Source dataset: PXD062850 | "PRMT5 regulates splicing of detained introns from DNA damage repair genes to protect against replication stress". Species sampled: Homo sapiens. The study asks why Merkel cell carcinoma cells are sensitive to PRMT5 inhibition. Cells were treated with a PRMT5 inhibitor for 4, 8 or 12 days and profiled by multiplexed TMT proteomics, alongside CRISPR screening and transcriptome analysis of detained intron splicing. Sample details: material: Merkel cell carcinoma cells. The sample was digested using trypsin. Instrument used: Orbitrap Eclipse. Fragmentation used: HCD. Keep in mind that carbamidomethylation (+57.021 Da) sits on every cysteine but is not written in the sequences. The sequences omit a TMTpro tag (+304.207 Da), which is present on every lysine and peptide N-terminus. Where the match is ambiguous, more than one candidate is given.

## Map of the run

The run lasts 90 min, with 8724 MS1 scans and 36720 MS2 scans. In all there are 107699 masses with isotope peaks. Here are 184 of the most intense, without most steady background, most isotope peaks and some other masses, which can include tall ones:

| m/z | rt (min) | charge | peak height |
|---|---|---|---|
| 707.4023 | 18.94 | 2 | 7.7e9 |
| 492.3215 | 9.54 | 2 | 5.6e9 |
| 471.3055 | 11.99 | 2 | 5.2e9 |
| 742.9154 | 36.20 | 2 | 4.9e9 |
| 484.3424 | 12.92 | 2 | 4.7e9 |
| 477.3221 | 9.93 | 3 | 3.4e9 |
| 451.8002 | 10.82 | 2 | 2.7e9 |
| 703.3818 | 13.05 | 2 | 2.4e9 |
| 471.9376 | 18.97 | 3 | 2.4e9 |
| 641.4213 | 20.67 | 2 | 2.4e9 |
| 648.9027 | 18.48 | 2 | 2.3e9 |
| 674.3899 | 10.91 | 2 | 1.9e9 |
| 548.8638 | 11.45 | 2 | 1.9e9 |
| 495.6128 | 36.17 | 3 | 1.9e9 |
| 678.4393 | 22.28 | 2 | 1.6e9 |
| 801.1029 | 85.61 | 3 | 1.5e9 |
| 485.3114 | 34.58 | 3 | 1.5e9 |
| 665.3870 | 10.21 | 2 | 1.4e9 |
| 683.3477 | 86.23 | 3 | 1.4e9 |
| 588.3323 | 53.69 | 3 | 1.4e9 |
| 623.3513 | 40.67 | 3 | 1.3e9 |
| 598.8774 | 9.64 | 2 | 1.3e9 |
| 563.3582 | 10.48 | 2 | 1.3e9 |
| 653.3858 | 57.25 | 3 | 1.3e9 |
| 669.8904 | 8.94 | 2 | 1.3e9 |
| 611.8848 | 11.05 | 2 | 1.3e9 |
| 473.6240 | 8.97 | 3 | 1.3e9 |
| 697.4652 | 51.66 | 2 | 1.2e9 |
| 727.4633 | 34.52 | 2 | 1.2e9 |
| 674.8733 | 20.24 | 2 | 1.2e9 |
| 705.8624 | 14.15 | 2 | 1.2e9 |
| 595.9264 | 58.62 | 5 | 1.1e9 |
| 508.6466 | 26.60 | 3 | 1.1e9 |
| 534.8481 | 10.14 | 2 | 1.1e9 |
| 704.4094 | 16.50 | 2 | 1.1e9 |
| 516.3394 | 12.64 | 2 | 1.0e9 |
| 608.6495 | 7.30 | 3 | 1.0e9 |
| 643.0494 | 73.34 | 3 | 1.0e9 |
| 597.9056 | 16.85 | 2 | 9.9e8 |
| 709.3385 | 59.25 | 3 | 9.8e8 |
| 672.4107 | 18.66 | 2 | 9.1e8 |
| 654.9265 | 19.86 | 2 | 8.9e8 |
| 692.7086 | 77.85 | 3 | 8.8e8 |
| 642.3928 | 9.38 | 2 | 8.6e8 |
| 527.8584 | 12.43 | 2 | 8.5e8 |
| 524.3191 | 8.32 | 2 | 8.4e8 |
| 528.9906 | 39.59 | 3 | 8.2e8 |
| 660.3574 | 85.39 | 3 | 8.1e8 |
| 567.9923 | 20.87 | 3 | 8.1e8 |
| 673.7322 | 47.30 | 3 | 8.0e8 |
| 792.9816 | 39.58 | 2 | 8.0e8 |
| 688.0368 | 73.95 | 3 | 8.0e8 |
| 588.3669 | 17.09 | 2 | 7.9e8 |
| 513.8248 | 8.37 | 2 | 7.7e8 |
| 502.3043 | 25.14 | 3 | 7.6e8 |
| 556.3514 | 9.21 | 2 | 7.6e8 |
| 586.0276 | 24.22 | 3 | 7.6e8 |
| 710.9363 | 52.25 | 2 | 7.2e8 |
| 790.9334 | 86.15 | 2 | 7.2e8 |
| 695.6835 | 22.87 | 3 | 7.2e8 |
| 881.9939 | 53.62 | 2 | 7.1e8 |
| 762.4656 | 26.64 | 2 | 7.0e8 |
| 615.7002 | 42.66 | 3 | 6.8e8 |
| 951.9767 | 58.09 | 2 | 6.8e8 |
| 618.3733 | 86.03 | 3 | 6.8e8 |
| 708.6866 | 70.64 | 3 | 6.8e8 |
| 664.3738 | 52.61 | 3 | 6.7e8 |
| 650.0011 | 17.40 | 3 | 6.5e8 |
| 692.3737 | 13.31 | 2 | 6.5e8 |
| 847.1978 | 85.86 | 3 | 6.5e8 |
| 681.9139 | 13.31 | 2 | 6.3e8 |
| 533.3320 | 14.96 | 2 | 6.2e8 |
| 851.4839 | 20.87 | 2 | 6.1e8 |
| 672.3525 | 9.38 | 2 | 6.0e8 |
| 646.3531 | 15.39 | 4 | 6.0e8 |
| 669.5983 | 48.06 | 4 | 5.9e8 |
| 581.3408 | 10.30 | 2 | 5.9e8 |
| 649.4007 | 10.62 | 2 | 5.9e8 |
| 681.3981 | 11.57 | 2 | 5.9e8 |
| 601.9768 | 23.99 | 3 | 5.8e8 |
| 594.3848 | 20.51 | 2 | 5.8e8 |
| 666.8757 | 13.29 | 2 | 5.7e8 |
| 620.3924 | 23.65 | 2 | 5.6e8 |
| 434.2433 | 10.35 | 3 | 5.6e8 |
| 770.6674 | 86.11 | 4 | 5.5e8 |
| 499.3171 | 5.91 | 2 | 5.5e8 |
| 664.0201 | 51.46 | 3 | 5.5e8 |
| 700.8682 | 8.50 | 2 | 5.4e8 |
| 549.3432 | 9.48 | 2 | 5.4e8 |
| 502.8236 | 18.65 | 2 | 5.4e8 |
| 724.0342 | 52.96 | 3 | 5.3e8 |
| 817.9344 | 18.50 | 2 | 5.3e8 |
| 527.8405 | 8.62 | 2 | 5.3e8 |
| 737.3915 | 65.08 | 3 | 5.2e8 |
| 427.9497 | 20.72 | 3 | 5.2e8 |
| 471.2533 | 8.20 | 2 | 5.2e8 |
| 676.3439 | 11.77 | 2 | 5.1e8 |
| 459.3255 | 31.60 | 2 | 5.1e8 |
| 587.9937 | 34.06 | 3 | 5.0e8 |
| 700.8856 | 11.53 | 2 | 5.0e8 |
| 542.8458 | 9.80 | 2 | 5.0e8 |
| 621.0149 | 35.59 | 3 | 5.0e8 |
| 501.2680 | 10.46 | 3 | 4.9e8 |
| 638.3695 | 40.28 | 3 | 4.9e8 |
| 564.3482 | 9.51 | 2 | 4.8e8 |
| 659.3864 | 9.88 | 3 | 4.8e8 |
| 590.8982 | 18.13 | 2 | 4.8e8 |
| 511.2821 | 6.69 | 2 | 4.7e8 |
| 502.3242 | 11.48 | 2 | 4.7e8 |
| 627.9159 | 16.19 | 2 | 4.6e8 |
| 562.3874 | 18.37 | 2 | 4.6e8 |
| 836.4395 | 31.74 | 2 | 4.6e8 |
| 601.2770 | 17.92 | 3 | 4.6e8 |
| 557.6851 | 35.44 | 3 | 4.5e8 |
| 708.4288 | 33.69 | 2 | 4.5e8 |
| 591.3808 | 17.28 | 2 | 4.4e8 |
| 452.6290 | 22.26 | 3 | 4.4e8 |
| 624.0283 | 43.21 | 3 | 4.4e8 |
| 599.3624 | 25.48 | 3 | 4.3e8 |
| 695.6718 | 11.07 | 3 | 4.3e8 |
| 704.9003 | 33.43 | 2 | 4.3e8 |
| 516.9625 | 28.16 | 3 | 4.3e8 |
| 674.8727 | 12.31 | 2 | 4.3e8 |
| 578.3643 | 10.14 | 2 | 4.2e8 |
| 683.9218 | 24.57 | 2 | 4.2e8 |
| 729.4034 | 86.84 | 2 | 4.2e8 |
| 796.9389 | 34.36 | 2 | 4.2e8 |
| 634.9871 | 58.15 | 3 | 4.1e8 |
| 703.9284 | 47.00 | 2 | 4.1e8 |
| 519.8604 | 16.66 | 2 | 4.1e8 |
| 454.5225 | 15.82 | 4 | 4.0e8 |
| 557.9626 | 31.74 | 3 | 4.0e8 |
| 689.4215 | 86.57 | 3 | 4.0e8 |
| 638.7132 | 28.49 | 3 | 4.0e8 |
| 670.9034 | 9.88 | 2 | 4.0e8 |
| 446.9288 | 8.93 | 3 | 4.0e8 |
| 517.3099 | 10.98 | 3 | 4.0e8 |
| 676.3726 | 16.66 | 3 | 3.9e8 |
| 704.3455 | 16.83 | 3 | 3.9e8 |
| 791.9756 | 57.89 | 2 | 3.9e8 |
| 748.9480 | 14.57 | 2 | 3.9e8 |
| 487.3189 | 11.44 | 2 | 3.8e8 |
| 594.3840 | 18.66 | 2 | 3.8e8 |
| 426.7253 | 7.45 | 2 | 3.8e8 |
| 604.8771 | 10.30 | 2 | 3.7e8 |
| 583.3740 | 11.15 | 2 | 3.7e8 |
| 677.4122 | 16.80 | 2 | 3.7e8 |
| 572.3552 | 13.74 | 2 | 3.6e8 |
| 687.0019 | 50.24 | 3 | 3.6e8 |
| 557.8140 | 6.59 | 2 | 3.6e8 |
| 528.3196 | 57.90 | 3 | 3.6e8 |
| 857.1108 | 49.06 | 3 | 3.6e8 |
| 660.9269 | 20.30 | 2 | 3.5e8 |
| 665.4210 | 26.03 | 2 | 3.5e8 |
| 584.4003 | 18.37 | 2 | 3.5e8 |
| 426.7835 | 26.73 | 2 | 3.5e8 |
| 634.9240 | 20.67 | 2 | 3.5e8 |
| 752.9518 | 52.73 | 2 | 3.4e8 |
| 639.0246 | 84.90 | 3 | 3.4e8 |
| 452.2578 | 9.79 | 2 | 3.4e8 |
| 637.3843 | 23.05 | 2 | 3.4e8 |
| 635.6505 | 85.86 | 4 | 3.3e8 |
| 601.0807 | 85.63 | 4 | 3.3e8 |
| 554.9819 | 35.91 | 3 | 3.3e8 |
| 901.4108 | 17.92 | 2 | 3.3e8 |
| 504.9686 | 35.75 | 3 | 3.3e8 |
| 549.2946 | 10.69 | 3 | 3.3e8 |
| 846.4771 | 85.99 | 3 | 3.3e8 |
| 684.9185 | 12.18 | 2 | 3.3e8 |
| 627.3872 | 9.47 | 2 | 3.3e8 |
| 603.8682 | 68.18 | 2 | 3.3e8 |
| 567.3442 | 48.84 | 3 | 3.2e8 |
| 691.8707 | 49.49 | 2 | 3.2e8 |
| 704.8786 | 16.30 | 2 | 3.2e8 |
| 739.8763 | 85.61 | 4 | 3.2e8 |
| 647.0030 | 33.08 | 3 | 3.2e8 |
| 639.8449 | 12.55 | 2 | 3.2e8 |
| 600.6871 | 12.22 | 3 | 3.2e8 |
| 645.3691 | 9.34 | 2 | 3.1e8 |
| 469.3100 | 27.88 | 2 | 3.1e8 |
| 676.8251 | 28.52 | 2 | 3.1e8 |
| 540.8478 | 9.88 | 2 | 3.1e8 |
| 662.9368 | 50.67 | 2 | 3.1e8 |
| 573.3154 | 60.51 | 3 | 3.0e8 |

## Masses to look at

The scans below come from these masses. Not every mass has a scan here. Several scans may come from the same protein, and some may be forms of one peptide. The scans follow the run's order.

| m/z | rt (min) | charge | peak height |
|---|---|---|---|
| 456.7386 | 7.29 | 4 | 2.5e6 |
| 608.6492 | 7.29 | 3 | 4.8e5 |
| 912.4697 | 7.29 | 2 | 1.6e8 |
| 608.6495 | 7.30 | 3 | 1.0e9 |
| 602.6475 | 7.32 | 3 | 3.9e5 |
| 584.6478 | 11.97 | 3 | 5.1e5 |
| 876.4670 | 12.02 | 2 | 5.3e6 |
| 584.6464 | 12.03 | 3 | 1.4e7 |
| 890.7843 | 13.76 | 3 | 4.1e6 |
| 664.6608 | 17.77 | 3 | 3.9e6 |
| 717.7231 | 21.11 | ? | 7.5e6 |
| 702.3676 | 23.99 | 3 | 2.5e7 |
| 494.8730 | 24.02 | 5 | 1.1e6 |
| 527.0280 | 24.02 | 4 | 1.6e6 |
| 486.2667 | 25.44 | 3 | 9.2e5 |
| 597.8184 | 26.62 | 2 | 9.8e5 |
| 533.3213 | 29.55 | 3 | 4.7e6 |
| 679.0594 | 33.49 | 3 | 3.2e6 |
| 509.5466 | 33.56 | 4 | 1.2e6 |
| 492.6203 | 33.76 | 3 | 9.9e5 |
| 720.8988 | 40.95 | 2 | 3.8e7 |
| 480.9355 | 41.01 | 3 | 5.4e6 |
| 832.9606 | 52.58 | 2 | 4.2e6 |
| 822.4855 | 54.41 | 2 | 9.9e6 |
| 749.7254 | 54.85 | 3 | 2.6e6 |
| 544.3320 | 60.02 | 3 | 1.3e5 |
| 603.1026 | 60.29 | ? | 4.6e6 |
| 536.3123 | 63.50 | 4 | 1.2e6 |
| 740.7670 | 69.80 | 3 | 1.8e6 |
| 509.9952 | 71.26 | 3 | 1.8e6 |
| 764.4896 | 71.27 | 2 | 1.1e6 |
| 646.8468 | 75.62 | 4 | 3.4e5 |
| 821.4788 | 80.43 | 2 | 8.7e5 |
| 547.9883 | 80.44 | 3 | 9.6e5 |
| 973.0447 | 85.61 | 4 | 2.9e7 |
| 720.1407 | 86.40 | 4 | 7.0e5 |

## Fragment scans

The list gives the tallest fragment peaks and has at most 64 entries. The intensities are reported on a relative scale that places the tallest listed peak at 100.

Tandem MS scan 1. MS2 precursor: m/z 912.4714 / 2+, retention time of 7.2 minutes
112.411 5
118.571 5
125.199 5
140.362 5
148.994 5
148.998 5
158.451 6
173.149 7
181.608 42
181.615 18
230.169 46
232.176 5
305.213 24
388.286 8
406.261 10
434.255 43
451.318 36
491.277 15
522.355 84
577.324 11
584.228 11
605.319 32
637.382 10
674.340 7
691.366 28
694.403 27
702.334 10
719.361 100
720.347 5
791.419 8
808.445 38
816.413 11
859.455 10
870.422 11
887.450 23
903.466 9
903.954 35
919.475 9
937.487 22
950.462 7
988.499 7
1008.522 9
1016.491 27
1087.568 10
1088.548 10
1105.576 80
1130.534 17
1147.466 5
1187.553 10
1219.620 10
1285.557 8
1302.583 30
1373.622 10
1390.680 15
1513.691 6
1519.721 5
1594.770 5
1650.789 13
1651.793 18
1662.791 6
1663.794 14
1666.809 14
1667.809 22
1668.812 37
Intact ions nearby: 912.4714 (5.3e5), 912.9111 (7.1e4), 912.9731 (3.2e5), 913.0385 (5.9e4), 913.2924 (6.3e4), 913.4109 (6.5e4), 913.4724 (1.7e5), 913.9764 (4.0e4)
Candidates, best first:
- EGNNPAENGDAK (confidence 99%)
What each peak is: {"intact tag": 305.213, "a1": 406.261, "b1": 434.255, "y1": 451.318, "b2": 491.277, "y2": 522.355, "a3": 577.324, "int(PAENGD)": 584.228, "b3": 605.319, "y3": 637.382, "a4": 691.366, "y4": 694.403, "b4-NH3": 702.334, "b4": 719.361, "y5-NH3": 791.419, "y5": 808.445, "b5": 816.413, "a6": 859.455, "b6-NH3": 870.422, "b6": 887.450, "precursor-H2O²⁺": 903.466, "precursor-NH3²⁺": 903.954, "y6-H2O": 919.475, "y6": 937.487, "a7": 988.499, "y7": 1008.522, "b7": 1016.491, "y8-H2O": 1087.568, "y8-NH3": 1088.548, "y8": 1105.576, "b8": 1130.534, "b9": 1187.553, "y9": 1219.620, "b10-NH3": 1285.557, "b10": 1302.583, "b11": 1373.622, "y11": 1390.680}

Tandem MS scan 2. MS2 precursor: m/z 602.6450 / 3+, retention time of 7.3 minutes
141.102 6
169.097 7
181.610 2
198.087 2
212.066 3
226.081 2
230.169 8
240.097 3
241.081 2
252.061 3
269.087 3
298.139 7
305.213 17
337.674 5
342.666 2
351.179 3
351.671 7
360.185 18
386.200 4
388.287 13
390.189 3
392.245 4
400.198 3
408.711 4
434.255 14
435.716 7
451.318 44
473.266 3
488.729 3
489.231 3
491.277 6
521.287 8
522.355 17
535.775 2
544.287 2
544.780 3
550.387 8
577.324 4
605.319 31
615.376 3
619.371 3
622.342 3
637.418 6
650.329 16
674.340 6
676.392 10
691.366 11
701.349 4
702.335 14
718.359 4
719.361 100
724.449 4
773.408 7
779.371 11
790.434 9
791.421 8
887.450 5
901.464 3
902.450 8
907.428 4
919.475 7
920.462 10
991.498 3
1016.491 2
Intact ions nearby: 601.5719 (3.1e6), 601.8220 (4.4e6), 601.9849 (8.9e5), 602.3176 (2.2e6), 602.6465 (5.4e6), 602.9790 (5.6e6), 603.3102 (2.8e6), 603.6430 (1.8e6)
Relative to scan 1, the neutral mass is about 18.02 Da lighter. The peaks in common include that scan's b1, b2, b3, b4, b6, b7, y1 and y2. Shifted by that mass: that scan's y3 to 619.371, y4 to 676.392, y5 to 790.434, y6 to 919.475.
Candidates, best first:
- EGNNPAENGD(-18.01)AK (confidence 90%)
What each peak is: {"int(PA-CO)": 141.102, "int(PA)": 169.097, "int(GD(-18.01)A)": 226.081, "int(NGD(-18.01))": 269.087, "int(PAE)": 298.139, "intact tag": 305.213, "b1": 434.255, "y1": 451.318, "b2-H2O": 473.266, "b2": 491.277, "y2": 522.355, "y8-NH3²⁺": 535.775, "y8²⁺": 544.287, "a3": 577.324, "b3": 605.319, "y3": 619.371, "y4": 676.392, "a4": 691.366, "b4-H2O": 701.349, "b4-NH3": 702.335, "b4": 719.361, "y5-NH3": 773.408, "y5": 790.434, "b6": 887.450, "y6-H2O": 901.464, "y6-NH3": 902.450, "y6": 919.475, "b7": 1016.491}

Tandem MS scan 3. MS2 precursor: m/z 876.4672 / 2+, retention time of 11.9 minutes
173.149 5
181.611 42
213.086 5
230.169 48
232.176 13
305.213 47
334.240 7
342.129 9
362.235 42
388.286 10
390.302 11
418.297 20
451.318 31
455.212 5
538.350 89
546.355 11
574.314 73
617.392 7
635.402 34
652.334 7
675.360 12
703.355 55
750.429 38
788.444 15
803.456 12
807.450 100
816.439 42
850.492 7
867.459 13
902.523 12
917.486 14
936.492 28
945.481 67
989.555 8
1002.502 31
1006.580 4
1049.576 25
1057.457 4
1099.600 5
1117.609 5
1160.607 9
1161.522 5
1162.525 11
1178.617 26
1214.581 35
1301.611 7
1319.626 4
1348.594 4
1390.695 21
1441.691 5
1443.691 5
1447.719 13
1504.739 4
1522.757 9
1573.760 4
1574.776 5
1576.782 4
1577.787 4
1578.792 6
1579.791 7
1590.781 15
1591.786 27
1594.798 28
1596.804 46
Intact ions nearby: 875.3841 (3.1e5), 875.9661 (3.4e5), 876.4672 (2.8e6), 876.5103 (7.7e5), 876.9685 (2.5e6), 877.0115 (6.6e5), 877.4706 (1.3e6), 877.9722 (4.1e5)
Candidates, best first:
- GPDELEGPDSK (confidence 99%)
What each peak is: {"int(PD)": 213.086, "intact tag": 305.213, "a1": 334.240, "int(PDE)": 342.129, "b1": 362.235, "y1": 451.318, "int(PDEL)": 455.212, "y2": 538.350, "b3": 574.314, "a4": 675.360, "b4": 703.355, "y4": 750.429, "a5": 788.444, "y5": 807.450, "b5": 816.439, "precursor-H2O²⁺": 867.459, "a6": 917.486, "y6": 936.492, "b6": 945.481, "b7": 1002.502, "y7": 1049.576, "y8-H2O": 1160.607, "y8": 1178.617, "b9": 1214.581, "b10": 1301.611, "y10": 1390.695}

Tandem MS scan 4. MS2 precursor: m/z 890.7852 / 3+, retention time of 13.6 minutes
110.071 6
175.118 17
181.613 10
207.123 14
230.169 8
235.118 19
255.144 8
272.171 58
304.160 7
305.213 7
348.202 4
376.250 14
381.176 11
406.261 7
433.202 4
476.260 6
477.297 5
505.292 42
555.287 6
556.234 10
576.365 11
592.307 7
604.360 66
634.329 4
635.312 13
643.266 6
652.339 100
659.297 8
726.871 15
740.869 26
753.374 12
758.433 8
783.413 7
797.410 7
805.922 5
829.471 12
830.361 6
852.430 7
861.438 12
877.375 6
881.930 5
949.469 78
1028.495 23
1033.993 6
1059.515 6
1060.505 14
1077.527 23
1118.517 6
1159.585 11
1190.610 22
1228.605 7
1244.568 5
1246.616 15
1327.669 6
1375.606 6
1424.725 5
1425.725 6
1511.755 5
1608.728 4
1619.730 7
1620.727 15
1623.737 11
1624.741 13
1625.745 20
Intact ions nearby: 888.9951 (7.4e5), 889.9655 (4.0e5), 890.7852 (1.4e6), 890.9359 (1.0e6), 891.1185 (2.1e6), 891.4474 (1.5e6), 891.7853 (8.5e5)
Candidates, best first:
- AEVPGATGGDSPHLQPAEPPGEPR (confidence 99%)
What each peak is: {"imm H": 110.071, "y1": 175.118, "int(PH-CO)": 207.123, "int(PH)": 235.118, "y2-NH3": 255.144, "y2": 272.171, "intact tag": 305.213, "int(PHL)": 348.202, "b1": 376.250, "int(EPPG)": 381.176, "int(PHLQ)": 476.260, "a2": 477.297, "b2": 505.292, "y5": 555.287, "a3": 576.365, "b3": 604.360, "y6-H2O": 634.329, "y6-NH3": 635.312, "y6": 652.339, "b13²⁺": 740.869, "b5": 758.433, "b14²⁺": 797.410, "b6": 829.471, "b15²⁺": 861.438, "y9": 949.469, "y21²⁺": 1033.993, "y10-H2O": 1059.515, "y10-NH3": 1060.505, "y10": 1077.527, "b10": 1159.585, "y11": 1190.610, "b11-H2O": 1228.605, "b11": 1246.616, "y12": 1327.669, "y13": 1424.725, "y13 iso1": 1425.725, "y14": 1511.755}
Apparently also in the isolation window: TMTDVVGNPEEER [z=2] - y2 304.160, y3 433.202, y5 659.297, b4 753.374, y7 830.361, y9 1028.495, y11 1244.568, y12 1375.606

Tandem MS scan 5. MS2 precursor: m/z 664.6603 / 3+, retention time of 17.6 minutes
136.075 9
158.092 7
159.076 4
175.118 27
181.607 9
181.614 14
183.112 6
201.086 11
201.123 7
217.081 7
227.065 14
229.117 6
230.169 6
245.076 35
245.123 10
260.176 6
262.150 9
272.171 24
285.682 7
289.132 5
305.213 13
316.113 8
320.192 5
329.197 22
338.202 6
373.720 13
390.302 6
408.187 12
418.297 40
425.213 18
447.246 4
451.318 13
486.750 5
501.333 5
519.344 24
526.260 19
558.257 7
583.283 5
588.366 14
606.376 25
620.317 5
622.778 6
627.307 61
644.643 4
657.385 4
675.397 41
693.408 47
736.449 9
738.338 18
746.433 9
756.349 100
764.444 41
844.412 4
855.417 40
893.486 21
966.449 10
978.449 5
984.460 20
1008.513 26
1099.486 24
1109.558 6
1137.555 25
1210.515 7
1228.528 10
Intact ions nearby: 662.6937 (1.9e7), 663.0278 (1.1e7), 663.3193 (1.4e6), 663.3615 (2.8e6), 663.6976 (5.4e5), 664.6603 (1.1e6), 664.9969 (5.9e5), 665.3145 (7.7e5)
Candidates, best first:
- LTSSAEDEVETTYSR (confidence 99%)
What each peak is: {"imm Y": 136.075, "y1-NH3": 158.092, "int(SA)": 159.076, "y1": 175.118, "int(AE)": 201.086, "int(EV-CO)": 201.123, "int(ED-CO)": 217.081, "int(ED-H2O)": 227.065, "int(EV)": 229.117, "int(ED)": 245.076, "y2-NH3": 245.123, "y2": 262.150, "intact tag": 305.213, "int(AED)": 316.113, "a1": 390.302, "y3-NH3": 408.187, "b1": 418.297, "y3": 425.213, "b2-H2O": 501.333, "b2": 519.344, "y4": 526.260, "b3-H2O": 588.366, "b3": 606.376, "y5": 627.307, "b4-H2O": 675.397, "b4": 693.408, "a5": 736.449, "y6-H2O": 738.338, "b5-H2O": 746.433, "y6": 756.349, "b5": 764.444, "y7": 855.417, "b6": 893.486, "y8-H2O": 966.449, "y8": 984.460, "b7": 1008.513, "y9": 1099.486, "a8": 1109.558, "b8": 1137.555, "y10-H2O": 1210.515, "y10": 1228.528}

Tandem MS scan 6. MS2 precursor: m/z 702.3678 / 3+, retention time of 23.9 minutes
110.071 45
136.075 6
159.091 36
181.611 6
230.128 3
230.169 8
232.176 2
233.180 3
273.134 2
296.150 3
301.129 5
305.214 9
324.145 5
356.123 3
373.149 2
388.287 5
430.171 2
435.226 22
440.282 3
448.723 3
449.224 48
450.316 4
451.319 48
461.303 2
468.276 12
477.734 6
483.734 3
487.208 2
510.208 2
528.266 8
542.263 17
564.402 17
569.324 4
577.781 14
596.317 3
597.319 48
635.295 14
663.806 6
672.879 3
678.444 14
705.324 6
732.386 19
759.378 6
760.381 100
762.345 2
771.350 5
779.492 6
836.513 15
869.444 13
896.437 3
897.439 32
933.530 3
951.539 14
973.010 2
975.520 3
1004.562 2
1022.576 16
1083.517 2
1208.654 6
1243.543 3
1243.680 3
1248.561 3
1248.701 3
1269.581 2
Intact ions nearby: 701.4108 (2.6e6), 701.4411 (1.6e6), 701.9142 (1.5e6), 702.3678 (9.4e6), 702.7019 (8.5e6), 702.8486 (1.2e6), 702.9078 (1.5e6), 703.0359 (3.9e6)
Candidates, best first:
- YEYHWADGTNIK (confidence 99%)
What each peak is: {"imm H": 110.071, "imm Y": 136.075, "imm W": 159.091, "int(YH-CO)": 273.134, "int(HW-CO)": 296.150, "int(YH)": 301.129, "intact tag": 305.214, "int(HW)": 324.145, "int(WAD)": 373.149, "int(EYH)": 430.171, "a1": 440.282, "b4²⁺": 449.224, "y1": 451.319, "b1": 468.276, "int(YHW)": 487.208, "int(HWAD)": 510.208, "b5²⁺": 542.263, "y2": 564.402, "a2": 569.324, "b6²⁺": 577.781, "y8-NH3²⁺": 596.317, "b2": 597.319, "b7²⁺": 635.295, "b8²⁺": 663.806, "y3": 678.444, "b9-H2O²⁺": 705.324, "a3": 732.386, "b3": 760.381, "b10-H2O²⁺": 762.345, "b10²⁺": 771.350, "y4": 779.492, "y5": 836.513, "a4": 869.444, "b4": 897.439, "y6-H2O": 933.530, "y6": 951.539, "y7-H2O": 1004.562, "y7": 1022.576, "b5": 1083.517, "y8": 1208.654, "b7": 1269.581}

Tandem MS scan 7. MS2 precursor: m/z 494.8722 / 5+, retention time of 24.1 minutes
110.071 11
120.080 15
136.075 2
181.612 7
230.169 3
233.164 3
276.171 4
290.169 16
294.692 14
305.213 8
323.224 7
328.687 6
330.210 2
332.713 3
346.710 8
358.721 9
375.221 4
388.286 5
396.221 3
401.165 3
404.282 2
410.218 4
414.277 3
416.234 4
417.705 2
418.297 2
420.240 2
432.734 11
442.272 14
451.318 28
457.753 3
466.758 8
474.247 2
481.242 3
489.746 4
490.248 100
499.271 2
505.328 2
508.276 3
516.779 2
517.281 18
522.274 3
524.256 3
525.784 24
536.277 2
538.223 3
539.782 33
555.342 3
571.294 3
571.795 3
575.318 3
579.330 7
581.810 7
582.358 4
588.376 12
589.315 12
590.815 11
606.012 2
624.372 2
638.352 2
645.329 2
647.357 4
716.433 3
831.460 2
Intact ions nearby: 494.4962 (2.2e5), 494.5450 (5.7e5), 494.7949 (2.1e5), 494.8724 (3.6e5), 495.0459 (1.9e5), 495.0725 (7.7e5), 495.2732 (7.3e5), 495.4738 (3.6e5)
Candidates, best first:
- HHLGDDVVLFTTDGAHK (confidence 99%)
What each peak is: {"imm H": 110.071, "imm F": 120.080, "b2²⁺": 290.169, "y2²⁺": 294.692, "intact tag": 305.213, "y3²⁺": 330.210, "b3²⁺": 346.710, "y4²⁺": 358.721, "b4²⁺": 375.221, "int(LGDD)": 401.165, "a1": 414.277, "y5²⁺": 416.234, "b5²⁺": 432.734, "b1": 442.272, "y1": 451.318, "y6-H2O²⁺": 457.753, "y6²⁺": 466.758, "b6-H2O²⁺": 481.242, "b6²⁺": 490.248, "y7-H2O²⁺": 508.276, "y7²⁺": 517.281, "b7²⁺": 539.782, "b2": 579.330, "y8-H2O²⁺": 581.810, "y2": 588.376, "b8²⁺": 589.315, "y8²⁺": 590.815, "y9-H2O²⁺": 638.352, "y9²⁺": 647.357, "y4": 716.433, "y5": 831.460}

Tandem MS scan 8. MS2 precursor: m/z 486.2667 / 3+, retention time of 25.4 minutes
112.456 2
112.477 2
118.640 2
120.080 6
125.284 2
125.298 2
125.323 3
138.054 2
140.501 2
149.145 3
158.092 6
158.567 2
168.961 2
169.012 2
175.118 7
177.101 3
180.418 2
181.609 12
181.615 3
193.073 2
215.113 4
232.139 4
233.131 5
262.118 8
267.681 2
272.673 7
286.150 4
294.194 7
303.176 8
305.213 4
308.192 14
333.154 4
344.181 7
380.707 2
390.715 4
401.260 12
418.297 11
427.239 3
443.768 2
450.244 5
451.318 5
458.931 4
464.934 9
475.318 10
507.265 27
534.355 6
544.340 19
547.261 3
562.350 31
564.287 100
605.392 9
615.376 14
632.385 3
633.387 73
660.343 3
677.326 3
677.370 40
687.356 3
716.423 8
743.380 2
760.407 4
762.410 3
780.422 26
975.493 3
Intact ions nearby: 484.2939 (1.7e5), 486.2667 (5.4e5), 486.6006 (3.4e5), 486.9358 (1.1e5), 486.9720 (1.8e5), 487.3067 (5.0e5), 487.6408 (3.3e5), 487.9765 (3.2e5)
Candidates, best first:
- LGSAM(+15.99)IGGFAGR (confidence 99%)
What each peak is: {"imm F": 120.080, "y1-NH3": 158.092, "y1": 175.118, "y2-NH3": 215.113, "y2": 232.139, "int(GGF)": 262.118, "y3-NH3": 286.150, "y3": 303.176, "intact tag": 305.213, "int(GGFA)": 333.154, "b1": 418.297, "y4": 450.244, "precursor-CH4SO³⁺": 464.934, "b2": 475.318, "y5": 507.265, "a3": 534.355, "b3-H2O": 544.340, "y6-NH3": 547.261, "b3": 562.350, "y6": 564.287, "a4": 605.392, "b4-H2O": 615.376, "b4": 633.387, "y7-NH3": 660.343, "y7": 677.370, "b5-CH4SO": 716.423, "y8-CH4SO": 760.407, "b5-H2O": 762.410, "b5": 780.422, "y11-CH4SO": 975.493}

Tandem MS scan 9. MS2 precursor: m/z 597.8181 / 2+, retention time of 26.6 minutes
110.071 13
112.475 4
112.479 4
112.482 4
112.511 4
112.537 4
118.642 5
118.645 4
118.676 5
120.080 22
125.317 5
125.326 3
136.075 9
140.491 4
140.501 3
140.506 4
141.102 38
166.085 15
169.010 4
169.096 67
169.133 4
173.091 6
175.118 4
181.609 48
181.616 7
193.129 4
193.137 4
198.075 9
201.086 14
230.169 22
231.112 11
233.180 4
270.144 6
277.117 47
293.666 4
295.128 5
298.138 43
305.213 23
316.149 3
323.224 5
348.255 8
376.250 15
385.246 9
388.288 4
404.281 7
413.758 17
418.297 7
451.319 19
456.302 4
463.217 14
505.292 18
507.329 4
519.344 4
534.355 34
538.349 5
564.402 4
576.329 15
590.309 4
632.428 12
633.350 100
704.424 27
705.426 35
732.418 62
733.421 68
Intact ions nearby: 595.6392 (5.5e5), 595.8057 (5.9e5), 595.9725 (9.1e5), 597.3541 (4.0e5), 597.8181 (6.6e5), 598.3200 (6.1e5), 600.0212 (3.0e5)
Candidates, best first:
- AEAGVPAEF (confidence 99%)
What each peak is: {"imm F": 120.080, "y1": 166.085, "y2-H2O": 277.117, "y2": 295.128, "int(PAE)": 298.138, "intact tag": 305.213, "a1": 348.255, "b1": 376.250, "y4": 463.217, "b2": 505.292, "b3": 576.329, "b4": 633.350, "a5": 704.424, "b5": 732.418}

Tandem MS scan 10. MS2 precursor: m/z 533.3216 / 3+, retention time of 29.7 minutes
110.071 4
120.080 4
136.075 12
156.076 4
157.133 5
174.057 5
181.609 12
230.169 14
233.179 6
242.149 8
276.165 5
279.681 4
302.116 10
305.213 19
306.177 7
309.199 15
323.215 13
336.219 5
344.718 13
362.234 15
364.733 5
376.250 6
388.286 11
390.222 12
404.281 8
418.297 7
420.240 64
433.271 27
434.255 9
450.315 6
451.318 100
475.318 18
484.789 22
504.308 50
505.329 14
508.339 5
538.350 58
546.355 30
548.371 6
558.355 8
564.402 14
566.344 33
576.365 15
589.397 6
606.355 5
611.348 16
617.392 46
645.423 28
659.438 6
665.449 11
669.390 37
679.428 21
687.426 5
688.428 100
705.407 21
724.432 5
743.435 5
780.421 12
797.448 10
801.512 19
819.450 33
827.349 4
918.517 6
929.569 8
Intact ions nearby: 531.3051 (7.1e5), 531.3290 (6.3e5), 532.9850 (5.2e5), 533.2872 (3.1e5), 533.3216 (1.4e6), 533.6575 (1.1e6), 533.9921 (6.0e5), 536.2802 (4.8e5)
Candidates, best first:
- QALALQMSK (confidence 99%)
What each peak is: {"int(LQ)": 242.149, "intact tag": 305.213, "y4-H2O²⁺": 390.222, "b1": 433.271, "y1": 451.318, "b2": 504.308, "y2": 538.350, "a3": 589.397, "b3": 617.392, "y3": 669.390, "b4": 688.428, "y4-NH3": 780.421, "y4": 797.448, "b5": 801.512, "b6": 929.569}

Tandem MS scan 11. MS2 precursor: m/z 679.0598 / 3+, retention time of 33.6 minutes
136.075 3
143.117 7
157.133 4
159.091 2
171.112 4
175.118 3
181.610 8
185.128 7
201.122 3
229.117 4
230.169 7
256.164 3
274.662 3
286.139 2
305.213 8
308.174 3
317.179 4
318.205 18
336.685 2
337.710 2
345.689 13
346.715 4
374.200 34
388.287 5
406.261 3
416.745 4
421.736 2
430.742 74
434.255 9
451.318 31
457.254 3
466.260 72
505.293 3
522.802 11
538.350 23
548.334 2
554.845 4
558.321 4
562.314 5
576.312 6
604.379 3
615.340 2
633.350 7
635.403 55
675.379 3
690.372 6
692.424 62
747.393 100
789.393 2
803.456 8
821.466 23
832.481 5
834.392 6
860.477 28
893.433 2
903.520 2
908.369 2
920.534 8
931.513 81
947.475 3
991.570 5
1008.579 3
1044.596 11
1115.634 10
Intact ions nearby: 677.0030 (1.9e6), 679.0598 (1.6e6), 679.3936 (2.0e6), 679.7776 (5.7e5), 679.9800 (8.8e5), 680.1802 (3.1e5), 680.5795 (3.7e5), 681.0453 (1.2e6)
Candidates, best first:
- EAGAGGLAIAVEGPSK (confidence 99%)
What each peak is: {"int(GL-CO)": 143.117, "int(LA-CO)": 157.133, "int(GL)": 171.112, "int(LA)": 185.128, "int(VE-CO)": 201.122, "int(VE)": 229.117, "int(AIA)": 256.164, "int(VEG)": 286.139, "intact tag": 305.213, "y3²⁺": 318.205, "y4-H2O²⁺": 337.710, "y4²⁺": 346.715, "a1": 406.261, "b1": 434.255, "y1": 451.318, "b2": 505.293, "y2": 538.350, "b3": 562.314, "b4-H2O": 615.340, "b4": 633.350, "y3": 635.403, "b5": 690.372, "y4": 692.424, "b6": 747.393, "y5-H2O": 803.456, "y5": 821.466, "a7": 832.481, "b7": 860.477, "a8": 903.520, "y6": 920.534, "b8": 931.513, "y7": 991.570, "b9": 1044.596, "b10": 1115.634}

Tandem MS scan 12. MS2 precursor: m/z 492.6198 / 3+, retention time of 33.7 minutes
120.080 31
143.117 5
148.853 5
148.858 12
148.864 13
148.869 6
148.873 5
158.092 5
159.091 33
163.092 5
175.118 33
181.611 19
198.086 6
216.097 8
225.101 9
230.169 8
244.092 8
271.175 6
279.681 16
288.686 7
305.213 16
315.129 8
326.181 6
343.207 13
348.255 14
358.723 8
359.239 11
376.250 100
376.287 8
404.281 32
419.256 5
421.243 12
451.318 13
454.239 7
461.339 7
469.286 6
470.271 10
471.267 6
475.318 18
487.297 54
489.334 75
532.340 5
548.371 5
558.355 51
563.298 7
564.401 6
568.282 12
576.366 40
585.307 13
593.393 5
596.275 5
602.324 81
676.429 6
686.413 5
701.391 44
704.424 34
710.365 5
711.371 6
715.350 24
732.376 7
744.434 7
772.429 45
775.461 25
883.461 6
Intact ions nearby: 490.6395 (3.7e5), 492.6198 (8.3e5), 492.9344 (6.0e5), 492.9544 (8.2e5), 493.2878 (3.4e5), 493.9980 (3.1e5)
Candidates, best first:
- AISQAVDQALR (confidence 99%)
What each peak is: {"y1-NH3": 158.092, "y1": 175.118, "int(SQ-H2O)": 198.086, "int(SQ)": 216.097, "int(DQ)": 244.092, "y2-NH3": 271.175, "intact tag": 305.213, "int(DQA)": 315.129, "a1": 348.255, "y3": 359.239, "b1": 376.250, "a2": 461.339, "y4-H2O": 469.286, "y4-NH3": 470.271, "y4": 487.297, "b2": 489.334, "a3": 548.371, "b3-H2O": 558.355, "b3": 576.366, "y5": 602.324, "a4": 676.429, "b4-H2O": 686.413, "y6": 701.391, "b4": 704.424, "y7": 772.429, "b5": 775.461, "y8-NH3": 883.461}

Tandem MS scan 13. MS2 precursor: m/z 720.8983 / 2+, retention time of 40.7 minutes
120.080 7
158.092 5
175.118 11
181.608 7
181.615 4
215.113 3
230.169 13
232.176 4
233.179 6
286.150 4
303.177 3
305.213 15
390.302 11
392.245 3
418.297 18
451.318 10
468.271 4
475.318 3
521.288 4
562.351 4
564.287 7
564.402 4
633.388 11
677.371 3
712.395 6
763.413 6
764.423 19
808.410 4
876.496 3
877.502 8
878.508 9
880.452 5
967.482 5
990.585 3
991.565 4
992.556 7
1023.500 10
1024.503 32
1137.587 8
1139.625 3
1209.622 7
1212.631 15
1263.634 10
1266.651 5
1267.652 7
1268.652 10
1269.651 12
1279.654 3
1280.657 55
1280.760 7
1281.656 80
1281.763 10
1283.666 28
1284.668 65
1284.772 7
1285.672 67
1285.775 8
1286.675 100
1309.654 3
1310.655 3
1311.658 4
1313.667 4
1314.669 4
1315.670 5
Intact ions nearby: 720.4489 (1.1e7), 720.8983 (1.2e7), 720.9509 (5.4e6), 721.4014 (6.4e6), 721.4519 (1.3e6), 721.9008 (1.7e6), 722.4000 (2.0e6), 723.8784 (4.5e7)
Against scan 8, this peptide measures about 16.00 Da lighter. Recurring here: scan 8's b1, b2, b3, b4, y1, y3, y6 and y7. Moved by the same mass: that scan's b5 to 764.423.
Candidates, best first:
- LGSAMIGGFAGR (confidence 99%)
What each peak is: {"imm F": 120.080, "y1-NH3": 158.092, "y1": 175.118, "y2-NH3": 215.113, "y3-NH3": 286.150, "y3": 303.177, "intact tag": 305.213, "a1": 390.302, "b1": 418.297, "b2": 475.318, "b3": 562.351, "y6": 564.287, "b4": 633.388, "y7": 677.371, "b5": 764.423, "y8": 808.410, "y11": 1023.500}

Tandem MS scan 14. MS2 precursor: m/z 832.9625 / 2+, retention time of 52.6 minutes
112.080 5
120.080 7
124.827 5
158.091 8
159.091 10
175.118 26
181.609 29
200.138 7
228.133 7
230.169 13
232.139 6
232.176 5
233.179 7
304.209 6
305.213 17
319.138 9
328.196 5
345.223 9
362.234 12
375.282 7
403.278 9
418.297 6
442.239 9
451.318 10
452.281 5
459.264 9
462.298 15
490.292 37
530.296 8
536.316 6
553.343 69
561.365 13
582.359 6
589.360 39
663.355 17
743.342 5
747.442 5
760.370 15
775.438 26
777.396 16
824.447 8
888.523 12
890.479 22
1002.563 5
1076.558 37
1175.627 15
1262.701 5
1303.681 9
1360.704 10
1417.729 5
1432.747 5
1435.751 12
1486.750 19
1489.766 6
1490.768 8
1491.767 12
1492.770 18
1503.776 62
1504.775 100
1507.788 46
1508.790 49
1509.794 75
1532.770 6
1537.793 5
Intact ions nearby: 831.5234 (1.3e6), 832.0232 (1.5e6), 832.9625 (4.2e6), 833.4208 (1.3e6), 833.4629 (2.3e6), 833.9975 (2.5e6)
Candidates, best first:
- GQVWINGFNLGR (confidence 99%)
What each peak is: {"imm F": 120.080, "y1-NH3": 158.091, "imm W": 159.091, "y1": 175.118, "y2": 232.139, "intact tag": 305.213, "int(NGF)": 319.138, "y3-NH3": 328.196, "y3": 345.223, "b1": 362.234, "y4-NH3": 442.239, "y4": 459.264, "a2": 462.298, "b2": 490.292, "a3": 561.365, "b3": 589.360, "y6": 663.355, "a4": 747.442, "y7-NH3": 760.370, "b4": 775.438, "y7": 777.396, "precursor-NH3²⁺": 824.447, "b5": 888.523, "y8": 890.479, "b6": 1002.563, "y9": 1076.558, "y10": 1175.627, "y11": 1303.681}

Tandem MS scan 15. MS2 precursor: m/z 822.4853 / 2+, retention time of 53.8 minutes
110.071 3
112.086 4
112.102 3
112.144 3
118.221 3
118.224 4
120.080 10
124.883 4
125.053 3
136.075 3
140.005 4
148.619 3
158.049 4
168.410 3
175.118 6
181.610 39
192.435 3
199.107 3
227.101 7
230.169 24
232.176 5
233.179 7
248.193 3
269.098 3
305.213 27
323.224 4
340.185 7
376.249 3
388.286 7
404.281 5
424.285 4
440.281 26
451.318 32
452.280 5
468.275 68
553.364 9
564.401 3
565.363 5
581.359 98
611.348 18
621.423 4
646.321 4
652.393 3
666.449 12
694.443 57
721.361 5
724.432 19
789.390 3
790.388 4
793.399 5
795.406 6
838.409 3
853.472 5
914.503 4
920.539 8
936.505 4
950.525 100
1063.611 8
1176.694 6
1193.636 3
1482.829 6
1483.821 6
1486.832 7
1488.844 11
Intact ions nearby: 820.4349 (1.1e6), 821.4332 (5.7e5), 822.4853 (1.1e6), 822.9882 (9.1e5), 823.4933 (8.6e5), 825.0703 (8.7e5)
Candidates, best first:
- YLIPELCK (confidence 99%)
What each peak is: {"imm Y": 136.075, "int(PE-CO)": 199.107, "int(PE)": 227.101, "intact tag": 305.213, "int(IPE)": 340.185, "a1": 440.281, "y1": 451.318, "b1": 468.275, "a2": 553.364, "b2": 581.359, "y2": 611.348, "a3": 666.449, "b3": 694.443, "y3": 724.432, "y4": 853.472, "b5": 920.539, "y5": 950.525, "y6": 1063.611, "y7": 1176.694}

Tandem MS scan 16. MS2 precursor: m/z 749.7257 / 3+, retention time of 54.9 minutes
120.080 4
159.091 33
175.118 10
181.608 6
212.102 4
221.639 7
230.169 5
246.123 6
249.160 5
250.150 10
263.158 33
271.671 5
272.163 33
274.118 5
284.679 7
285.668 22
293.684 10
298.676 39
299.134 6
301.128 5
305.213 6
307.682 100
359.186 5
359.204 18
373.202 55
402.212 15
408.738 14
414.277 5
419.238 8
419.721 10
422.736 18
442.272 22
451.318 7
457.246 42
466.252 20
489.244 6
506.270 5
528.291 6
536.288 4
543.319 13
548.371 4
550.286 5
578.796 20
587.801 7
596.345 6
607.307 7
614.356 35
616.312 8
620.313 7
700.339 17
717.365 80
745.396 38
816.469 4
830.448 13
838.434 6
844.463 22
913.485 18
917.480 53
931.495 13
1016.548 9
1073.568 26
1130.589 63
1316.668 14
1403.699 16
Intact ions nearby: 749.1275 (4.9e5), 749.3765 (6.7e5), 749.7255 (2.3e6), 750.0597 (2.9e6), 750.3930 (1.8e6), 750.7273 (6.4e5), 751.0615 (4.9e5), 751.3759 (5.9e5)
Candidates, best first:
- HTAMVSWGGVSIPNSPFR (confidence 99%)
What each peak is: {"imm F": 120.080, "imm W": 159.091, "y1": 175.118, "int(PN)": 212.102, "b1²⁺": 221.639, "int(SW-CO)": 246.123, "b2-H2O²⁺": 263.158, "b2²⁺": 272.163, "int(SW)": 274.118, "b3-H2O²⁺": 298.676, "int(PNS)": 299.134, "int(WGG)": 301.128, "intact tag": 305.213, "b3²⁺": 307.682, "y6²⁺": 359.186, "b4²⁺": 373.202, "y3-NH3": 402.212, "a1": 414.277, "y3": 419.238, "b5²⁺": 422.736, "b1": 442.272, "b6-H2O²⁺": 457.246, "b6²⁺": 466.252, "y4-NH3": 489.244, "y4": 506.270, "b2": 543.319, "b7-H2O²⁺": 550.286, "b8-H2O²⁺": 578.796, "b8²⁺": 587.801, "b3-H2O": 596.345, "b9-H2O²⁺": 607.307, "b3": 614.356, "b9²⁺": 616.312, "y5": 620.313, "y6-NH3": 700.339, "y6": 717.365, "b4": 745.396, "a5": 816.469, "y7": 830.448, "b5": 844.463, "b6-H2O": 913.485, "y8": 917.480, "b6": 931.495, "y9": 1016.548, "y10": 1073.568, "y11": 1130.589, "y12": 1316.668, "y13": 1403.699}

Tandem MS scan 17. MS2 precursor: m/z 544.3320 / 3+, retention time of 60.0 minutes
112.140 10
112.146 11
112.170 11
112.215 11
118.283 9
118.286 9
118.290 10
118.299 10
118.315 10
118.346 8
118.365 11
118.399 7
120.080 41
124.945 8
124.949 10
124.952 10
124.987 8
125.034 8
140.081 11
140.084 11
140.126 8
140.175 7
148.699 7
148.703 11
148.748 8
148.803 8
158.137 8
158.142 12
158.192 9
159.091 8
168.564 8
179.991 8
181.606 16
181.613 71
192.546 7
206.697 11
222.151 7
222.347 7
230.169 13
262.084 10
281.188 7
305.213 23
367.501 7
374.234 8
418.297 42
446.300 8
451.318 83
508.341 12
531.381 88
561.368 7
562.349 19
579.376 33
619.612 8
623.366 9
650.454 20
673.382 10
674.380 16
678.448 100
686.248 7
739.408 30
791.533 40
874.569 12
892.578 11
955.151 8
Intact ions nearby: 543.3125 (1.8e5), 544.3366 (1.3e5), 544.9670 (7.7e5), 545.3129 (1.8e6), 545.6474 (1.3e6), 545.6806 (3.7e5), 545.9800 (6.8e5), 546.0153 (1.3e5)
Candidates, best first:
- LLFLTCQK (confidence 99%)
What each peak is: {"imm F": 120.080, "int(TC)": 262.084, "intact tag": 305.213, "b1": 418.297, "y1": 451.318, "b2": 531.381, "y2-H2O": 561.368, "y2-NH3": 562.349, "y2": 579.376, "a3": 650.454, "b3": 678.448, "y3": 739.408, "b4": 791.533, "b5-H2O": 874.569, "b5": 892.578}

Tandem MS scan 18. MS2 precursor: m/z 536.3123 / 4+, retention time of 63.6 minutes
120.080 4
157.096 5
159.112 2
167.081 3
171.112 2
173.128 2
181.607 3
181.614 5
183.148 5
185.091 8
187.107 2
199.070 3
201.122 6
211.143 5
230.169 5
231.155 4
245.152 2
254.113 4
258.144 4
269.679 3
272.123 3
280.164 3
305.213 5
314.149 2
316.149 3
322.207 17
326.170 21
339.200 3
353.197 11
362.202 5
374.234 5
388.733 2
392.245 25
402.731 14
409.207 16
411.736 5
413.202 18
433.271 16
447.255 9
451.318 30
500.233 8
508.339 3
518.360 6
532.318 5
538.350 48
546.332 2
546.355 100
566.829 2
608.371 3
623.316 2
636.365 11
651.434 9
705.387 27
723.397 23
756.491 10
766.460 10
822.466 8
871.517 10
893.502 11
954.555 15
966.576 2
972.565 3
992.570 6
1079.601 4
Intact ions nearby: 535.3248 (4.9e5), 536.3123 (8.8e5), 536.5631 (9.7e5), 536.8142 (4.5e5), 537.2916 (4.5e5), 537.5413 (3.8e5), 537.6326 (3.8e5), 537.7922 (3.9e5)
Candidates, best first:
- SPFSVAVSPSLDLSK (confidence 99%)
What each peak is: {"imm F": 120.080, "int(SPS-H2O)": 254.113, "int(SVA)": 258.144, "y2²⁺": 269.679, "int(SPS)": 272.123, "intact tag": 305.213, "int(SLD)": 316.149, "b1": 392.245, "int(PSLD)": 413.202, "y1": 451.318, "y7²⁺": 532.318, "y2": 538.350, "y8-H2O²⁺": 566.829, "a3": 608.371, "b3": 636.365, "y3": 651.434, "b4-H2O": 705.387, "b4": 723.397, "y4": 766.460, "b5": 822.466, "b6": 893.502, "y6": 966.576, "b7": 992.570, "b8": 1079.601}

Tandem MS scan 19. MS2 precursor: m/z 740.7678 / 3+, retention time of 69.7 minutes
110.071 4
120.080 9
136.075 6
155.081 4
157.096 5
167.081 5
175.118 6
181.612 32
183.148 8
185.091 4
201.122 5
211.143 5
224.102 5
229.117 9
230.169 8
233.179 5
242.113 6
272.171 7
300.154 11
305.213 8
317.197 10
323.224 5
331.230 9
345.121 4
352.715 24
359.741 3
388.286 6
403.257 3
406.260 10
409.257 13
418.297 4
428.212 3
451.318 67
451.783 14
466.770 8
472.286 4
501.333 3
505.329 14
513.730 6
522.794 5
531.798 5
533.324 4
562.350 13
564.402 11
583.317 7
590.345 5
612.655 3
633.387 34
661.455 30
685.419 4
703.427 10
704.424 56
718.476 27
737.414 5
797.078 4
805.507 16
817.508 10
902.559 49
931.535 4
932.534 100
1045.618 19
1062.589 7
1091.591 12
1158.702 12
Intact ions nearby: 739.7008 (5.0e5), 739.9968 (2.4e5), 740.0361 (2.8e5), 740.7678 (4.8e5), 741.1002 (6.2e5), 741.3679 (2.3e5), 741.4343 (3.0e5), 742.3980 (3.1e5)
Candidates, best first:
- TVGAALDILCPSGPIK (confidence 99%)
What each peak is: {"int(GP)": 155.081, "int(VG)": 157.096, "int(PS-H2O)": 167.081, "int(PI-CO)": 183.148, "int(PS)": 185.091, "int(LD-CO)": 201.122, "int(PI)": 211.143, "int(PSG-H2O)": 224.102, "int(LD)": 229.117, "int(PSG)": 242.113, "int(ALD)": 300.154, "intact tag": 305.213, "y3²⁺": 331.230, "int(CPS)": 345.121, "y4²⁺": 359.741, "y5²⁺": 403.257, "b1": 406.260, "y1": 451.318, "y6²⁺": 451.783, "b2": 505.329, "y7-H2O²⁺": 522.794, "y7²⁺": 531.798, "b3": 562.350, "y2": 564.402, "b4": 633.387, "y3": 661.455, "b5": 704.424, "y4": 718.476, "y5": 805.507, "b6": 817.508, "y6": 902.559, "b7": 932.534, "b8": 1045.618, "y7": 1062.589, "b9": 1158.702}

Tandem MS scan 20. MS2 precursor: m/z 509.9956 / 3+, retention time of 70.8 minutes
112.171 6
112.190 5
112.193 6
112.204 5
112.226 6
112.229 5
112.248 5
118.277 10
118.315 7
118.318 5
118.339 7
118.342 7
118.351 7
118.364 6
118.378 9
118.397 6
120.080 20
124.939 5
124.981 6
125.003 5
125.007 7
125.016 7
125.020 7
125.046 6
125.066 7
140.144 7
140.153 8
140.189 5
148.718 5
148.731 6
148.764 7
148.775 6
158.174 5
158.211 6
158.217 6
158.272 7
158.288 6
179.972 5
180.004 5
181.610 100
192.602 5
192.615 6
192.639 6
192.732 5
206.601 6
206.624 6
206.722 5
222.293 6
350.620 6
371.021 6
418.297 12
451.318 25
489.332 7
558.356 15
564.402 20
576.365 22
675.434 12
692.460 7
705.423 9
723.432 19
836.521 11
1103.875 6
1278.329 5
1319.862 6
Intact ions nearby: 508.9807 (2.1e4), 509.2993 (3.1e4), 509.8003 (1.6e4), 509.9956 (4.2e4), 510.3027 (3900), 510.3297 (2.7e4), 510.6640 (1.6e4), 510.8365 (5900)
Candidates, best first:
- IASFLQLK (confidence 99%)
What each peak is: {"imm F": 120.080, "b1": 418.297, "y1": 451.318, "b2": 489.332, "b3-H2O": 558.356, "y2": 564.402, "b3": 576.365, "y3-NH3": 675.434, "y3": 692.460, "b4-H2O": 705.423, "b4": 723.432, "b5": 836.521}

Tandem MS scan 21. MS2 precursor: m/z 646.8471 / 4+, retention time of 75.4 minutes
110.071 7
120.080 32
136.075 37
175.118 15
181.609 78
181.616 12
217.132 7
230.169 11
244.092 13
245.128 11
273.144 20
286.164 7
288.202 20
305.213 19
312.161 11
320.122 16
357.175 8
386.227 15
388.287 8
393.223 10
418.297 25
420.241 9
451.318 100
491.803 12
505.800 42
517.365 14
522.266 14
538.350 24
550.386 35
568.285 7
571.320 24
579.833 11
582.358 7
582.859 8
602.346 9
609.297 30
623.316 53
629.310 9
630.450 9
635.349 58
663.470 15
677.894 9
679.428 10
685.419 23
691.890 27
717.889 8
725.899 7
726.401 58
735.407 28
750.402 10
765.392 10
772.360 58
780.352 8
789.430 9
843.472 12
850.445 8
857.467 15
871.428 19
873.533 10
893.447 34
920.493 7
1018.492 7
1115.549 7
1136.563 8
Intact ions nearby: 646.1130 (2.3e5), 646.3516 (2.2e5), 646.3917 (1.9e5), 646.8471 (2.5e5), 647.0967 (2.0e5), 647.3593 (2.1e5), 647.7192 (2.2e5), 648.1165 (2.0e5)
Candidates, best first:
- IVLAGDHMQLSPFVYSEFAR (confidence 90%)
What each peak is: {"imm H": 110.071, "imm F": 120.080, "imm Y": 136.075, "y1": 175.118, "int(PF-CO)": 217.132, "int(AGD)": 244.092, "int(PF)": 245.128, "intact tag": 305.213, "int(LAGD)": 357.175, "y3": 393.223, "b1": 418.297, "b7²⁺": 505.800, "b2": 517.365, "y4": 522.266, "b8²⁺": 571.320, "y5": 609.297, "b3": 630.450, "b9²⁺": 635.349, "b10²⁺": 691.890, "b11-H2O²⁺": 726.401, "b11²⁺": 735.407, "y6": 772.360, "b13²⁺": 857.467, "y7": 871.428, "b6": 873.533, "y8": 1018.492, "y9": 1115.549}

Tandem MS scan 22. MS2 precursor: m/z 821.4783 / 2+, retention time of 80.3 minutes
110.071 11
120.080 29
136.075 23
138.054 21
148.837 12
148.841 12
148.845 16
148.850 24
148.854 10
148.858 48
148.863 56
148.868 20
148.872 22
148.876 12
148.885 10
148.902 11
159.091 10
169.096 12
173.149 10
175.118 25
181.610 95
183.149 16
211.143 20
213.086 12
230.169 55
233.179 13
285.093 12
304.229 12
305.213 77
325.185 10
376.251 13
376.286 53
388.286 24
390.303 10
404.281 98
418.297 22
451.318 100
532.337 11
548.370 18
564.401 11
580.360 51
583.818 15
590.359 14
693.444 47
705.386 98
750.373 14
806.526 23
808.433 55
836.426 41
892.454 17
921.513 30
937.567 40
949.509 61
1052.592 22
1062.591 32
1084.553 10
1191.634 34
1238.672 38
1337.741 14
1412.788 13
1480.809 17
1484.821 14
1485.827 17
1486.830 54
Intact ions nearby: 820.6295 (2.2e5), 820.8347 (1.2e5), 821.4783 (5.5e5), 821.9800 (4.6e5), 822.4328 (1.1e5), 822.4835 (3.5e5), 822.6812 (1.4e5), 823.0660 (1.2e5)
Candidates, best first:
- VWDMLLEK (confidence 99%)
What each peak is: {"imm W": 159.091, "intact tag": 305.213, "a1": 376.286, "b1": 404.281, "y1": 451.318, "y2": 580.360, "b2": 590.359, "y3": 693.444, "b3": 705.386, "y4": 806.526, "a4": 808.433, "b4": 836.426, "a5": 921.513, "y5": 937.567, "b5": 949.509, "y6": 1052.592, "b6": 1062.591, "b7": 1191.634, "y7": 1238.672}

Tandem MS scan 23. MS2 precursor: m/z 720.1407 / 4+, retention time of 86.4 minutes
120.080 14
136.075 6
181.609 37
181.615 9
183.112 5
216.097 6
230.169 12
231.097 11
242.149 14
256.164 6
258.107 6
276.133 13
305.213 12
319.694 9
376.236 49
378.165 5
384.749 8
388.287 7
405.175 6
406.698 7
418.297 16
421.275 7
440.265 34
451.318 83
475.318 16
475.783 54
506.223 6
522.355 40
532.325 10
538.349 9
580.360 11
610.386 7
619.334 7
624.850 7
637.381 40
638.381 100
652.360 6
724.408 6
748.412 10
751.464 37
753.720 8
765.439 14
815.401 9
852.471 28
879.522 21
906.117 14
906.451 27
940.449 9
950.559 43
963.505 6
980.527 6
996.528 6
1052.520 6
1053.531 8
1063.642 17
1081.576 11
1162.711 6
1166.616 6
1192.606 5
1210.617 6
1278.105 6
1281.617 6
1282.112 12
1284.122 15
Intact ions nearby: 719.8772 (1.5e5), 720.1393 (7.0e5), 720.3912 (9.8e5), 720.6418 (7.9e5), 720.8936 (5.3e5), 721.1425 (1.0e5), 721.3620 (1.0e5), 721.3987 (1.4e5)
Candidates, best first:
- LGYLQALVTEFQETQSQDAK (confidence 99%)
What each peak is: {"imm F": 120.080, "imm Y": 136.075, "int(QS)": 216.097, "int(TE)": 231.097, "int(LQ)": 242.149, "int(QE)": 258.107, "int(FQ)": 276.133, "intact tag": 305.213, "int(TEF)": 378.165, "int(EFQ)": 405.175, "b1": 418.297, "y1": 451.318, "b2": 475.318, "int(TEFQ)": 506.223, "y2": 522.355, "a3": 610.386, "y3": 637.381, "b3": 638.381, "y4-NH3": 748.412, "b4": 751.464, "y4": 765.439, "y5": 852.471, "b5": 879.522, "b6": 950.559, "y6-NH3": 963.505, "y6": 980.527, "b7": 1063.642, "y7": 1081.576, "b8": 1162.711, "y8-H2O": 1192.606, "y8": 1210.617}

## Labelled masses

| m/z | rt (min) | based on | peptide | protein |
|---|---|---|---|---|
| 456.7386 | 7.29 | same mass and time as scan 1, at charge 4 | EGNNPAENGDAK | HMGN2 |
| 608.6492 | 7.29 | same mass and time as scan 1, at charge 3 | EGNNPAENGDAK | HMGN2 |
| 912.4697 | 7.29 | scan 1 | EGNNPAENGDAK | HMGN2 |
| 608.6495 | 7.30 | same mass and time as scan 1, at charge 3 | EGNNPAENGDAK | HMGN2 |
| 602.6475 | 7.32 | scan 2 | EGNNPAENGD(-18.01)AK | HMGN2 |
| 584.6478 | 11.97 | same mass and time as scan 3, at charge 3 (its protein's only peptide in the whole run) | GPDELEGPDSK | PRRC2A (rests on one peptide) |
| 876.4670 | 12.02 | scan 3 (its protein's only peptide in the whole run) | GPDELEGPDSK | PRRC2A (rests on one peptide) |
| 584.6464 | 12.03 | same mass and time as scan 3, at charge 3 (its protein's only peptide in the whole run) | GPDELEGPDSK | PRRC2A (rests on one peptide) |
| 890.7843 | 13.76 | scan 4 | AEVPGATGGDSPHLQPAEPPGEPR | MYEF2 |
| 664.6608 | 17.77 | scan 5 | LTSSAEDEVETTYSR | HELZ |
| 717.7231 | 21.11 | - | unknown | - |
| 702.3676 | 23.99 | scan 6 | YEYHWADGTNIK | MOB1A (or a close relative) |
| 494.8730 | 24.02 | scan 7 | HHLGDDVVLFTTDGAHK | GLB1 |
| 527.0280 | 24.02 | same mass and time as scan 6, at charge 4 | YEYHWADGTNIK | MOB1A (or a close relative) |
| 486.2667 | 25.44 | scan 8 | LGSAM(+15.99)IGGFAGR | MYEF2 |
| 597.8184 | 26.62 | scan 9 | AEAGVPAEF | FLNA |
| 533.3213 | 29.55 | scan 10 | QALALQMSK | KNTC1 |
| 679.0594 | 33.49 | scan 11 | EAGAGGLAIAVEGPSK | FLNA |
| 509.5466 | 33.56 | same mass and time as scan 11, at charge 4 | EAGAGGLAIAVEGPSK | FLNA |
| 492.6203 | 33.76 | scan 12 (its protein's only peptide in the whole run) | AISQAVDQALR | ALS2 (rests on one peptide) |
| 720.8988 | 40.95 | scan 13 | LGSAMIGGFAGR | MYEF2 |
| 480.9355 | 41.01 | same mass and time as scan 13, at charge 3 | LGSAMIGGFAGR | MYEF2 |
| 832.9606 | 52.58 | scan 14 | GQVWINGFNLGR | GLB1 (or a close relative) |
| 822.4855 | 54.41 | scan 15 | YLIPELCK | APIP |
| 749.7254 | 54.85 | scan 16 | HTAMVSWGGVSIPNSPFR | FLNA |
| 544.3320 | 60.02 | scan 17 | LLFLTCQK | KNTC1 |
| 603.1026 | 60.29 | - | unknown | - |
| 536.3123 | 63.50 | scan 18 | SPFSVAVSPSLDLSK | FLNA |
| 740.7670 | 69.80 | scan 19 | TVGAALDILCPSGPIK | GLB1 |
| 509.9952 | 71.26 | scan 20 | IASFLQLK | HELZ |
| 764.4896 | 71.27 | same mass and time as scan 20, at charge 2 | IASFLQLK | HELZ |
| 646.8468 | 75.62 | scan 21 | IVLAGDHMQLSPFVYSEFAR | HELZ |
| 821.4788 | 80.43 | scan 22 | VWDMLLEK | KNTC1 |
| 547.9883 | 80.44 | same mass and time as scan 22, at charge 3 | VWDMLLEK | KNTC1 |
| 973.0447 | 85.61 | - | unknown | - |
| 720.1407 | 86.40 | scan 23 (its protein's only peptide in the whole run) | LGYLQALVTEFQETQSQDAK | ARMC7 (rests on one peptide) |

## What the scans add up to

- Scans 4, 8 and 13: 2 peptides of Myelin expression factor 2 (MYEF2, Q9P2K5). These scans cover residues 7-30 and 435-446 of its 600 residues.
- Scans 5, 20 and 21: 3 peptides of Probable helicase with zinc finger domain (HELZ, P42694). These scans cover residues 64-71, 817-836 and 1561-1575 of its 1942 residues.
- Scans 7, 14 and 19: 3 peptides of Beta-galactosidase (GLB1, P16278). These scans cover residues 209-225, 384-399 and 579-590 of its 677 residues. 1 of the peptides could also come from a close relative.
- Scans 9, 11, 16 and 18: 4 peptides of Filamin-A (FLNA, P21333). These scans cover residues 743-760, 959-973, 2251-2259 and 2265-2280 of its 2647 residues.
- Scans 10, 17 and 22: 3 peptides of Kinetochore-associated protein 1 (KNTC1, P50748). These scans cover residues 1055-1063, 1102-1109 and 1815-1822 of its 2209 residues.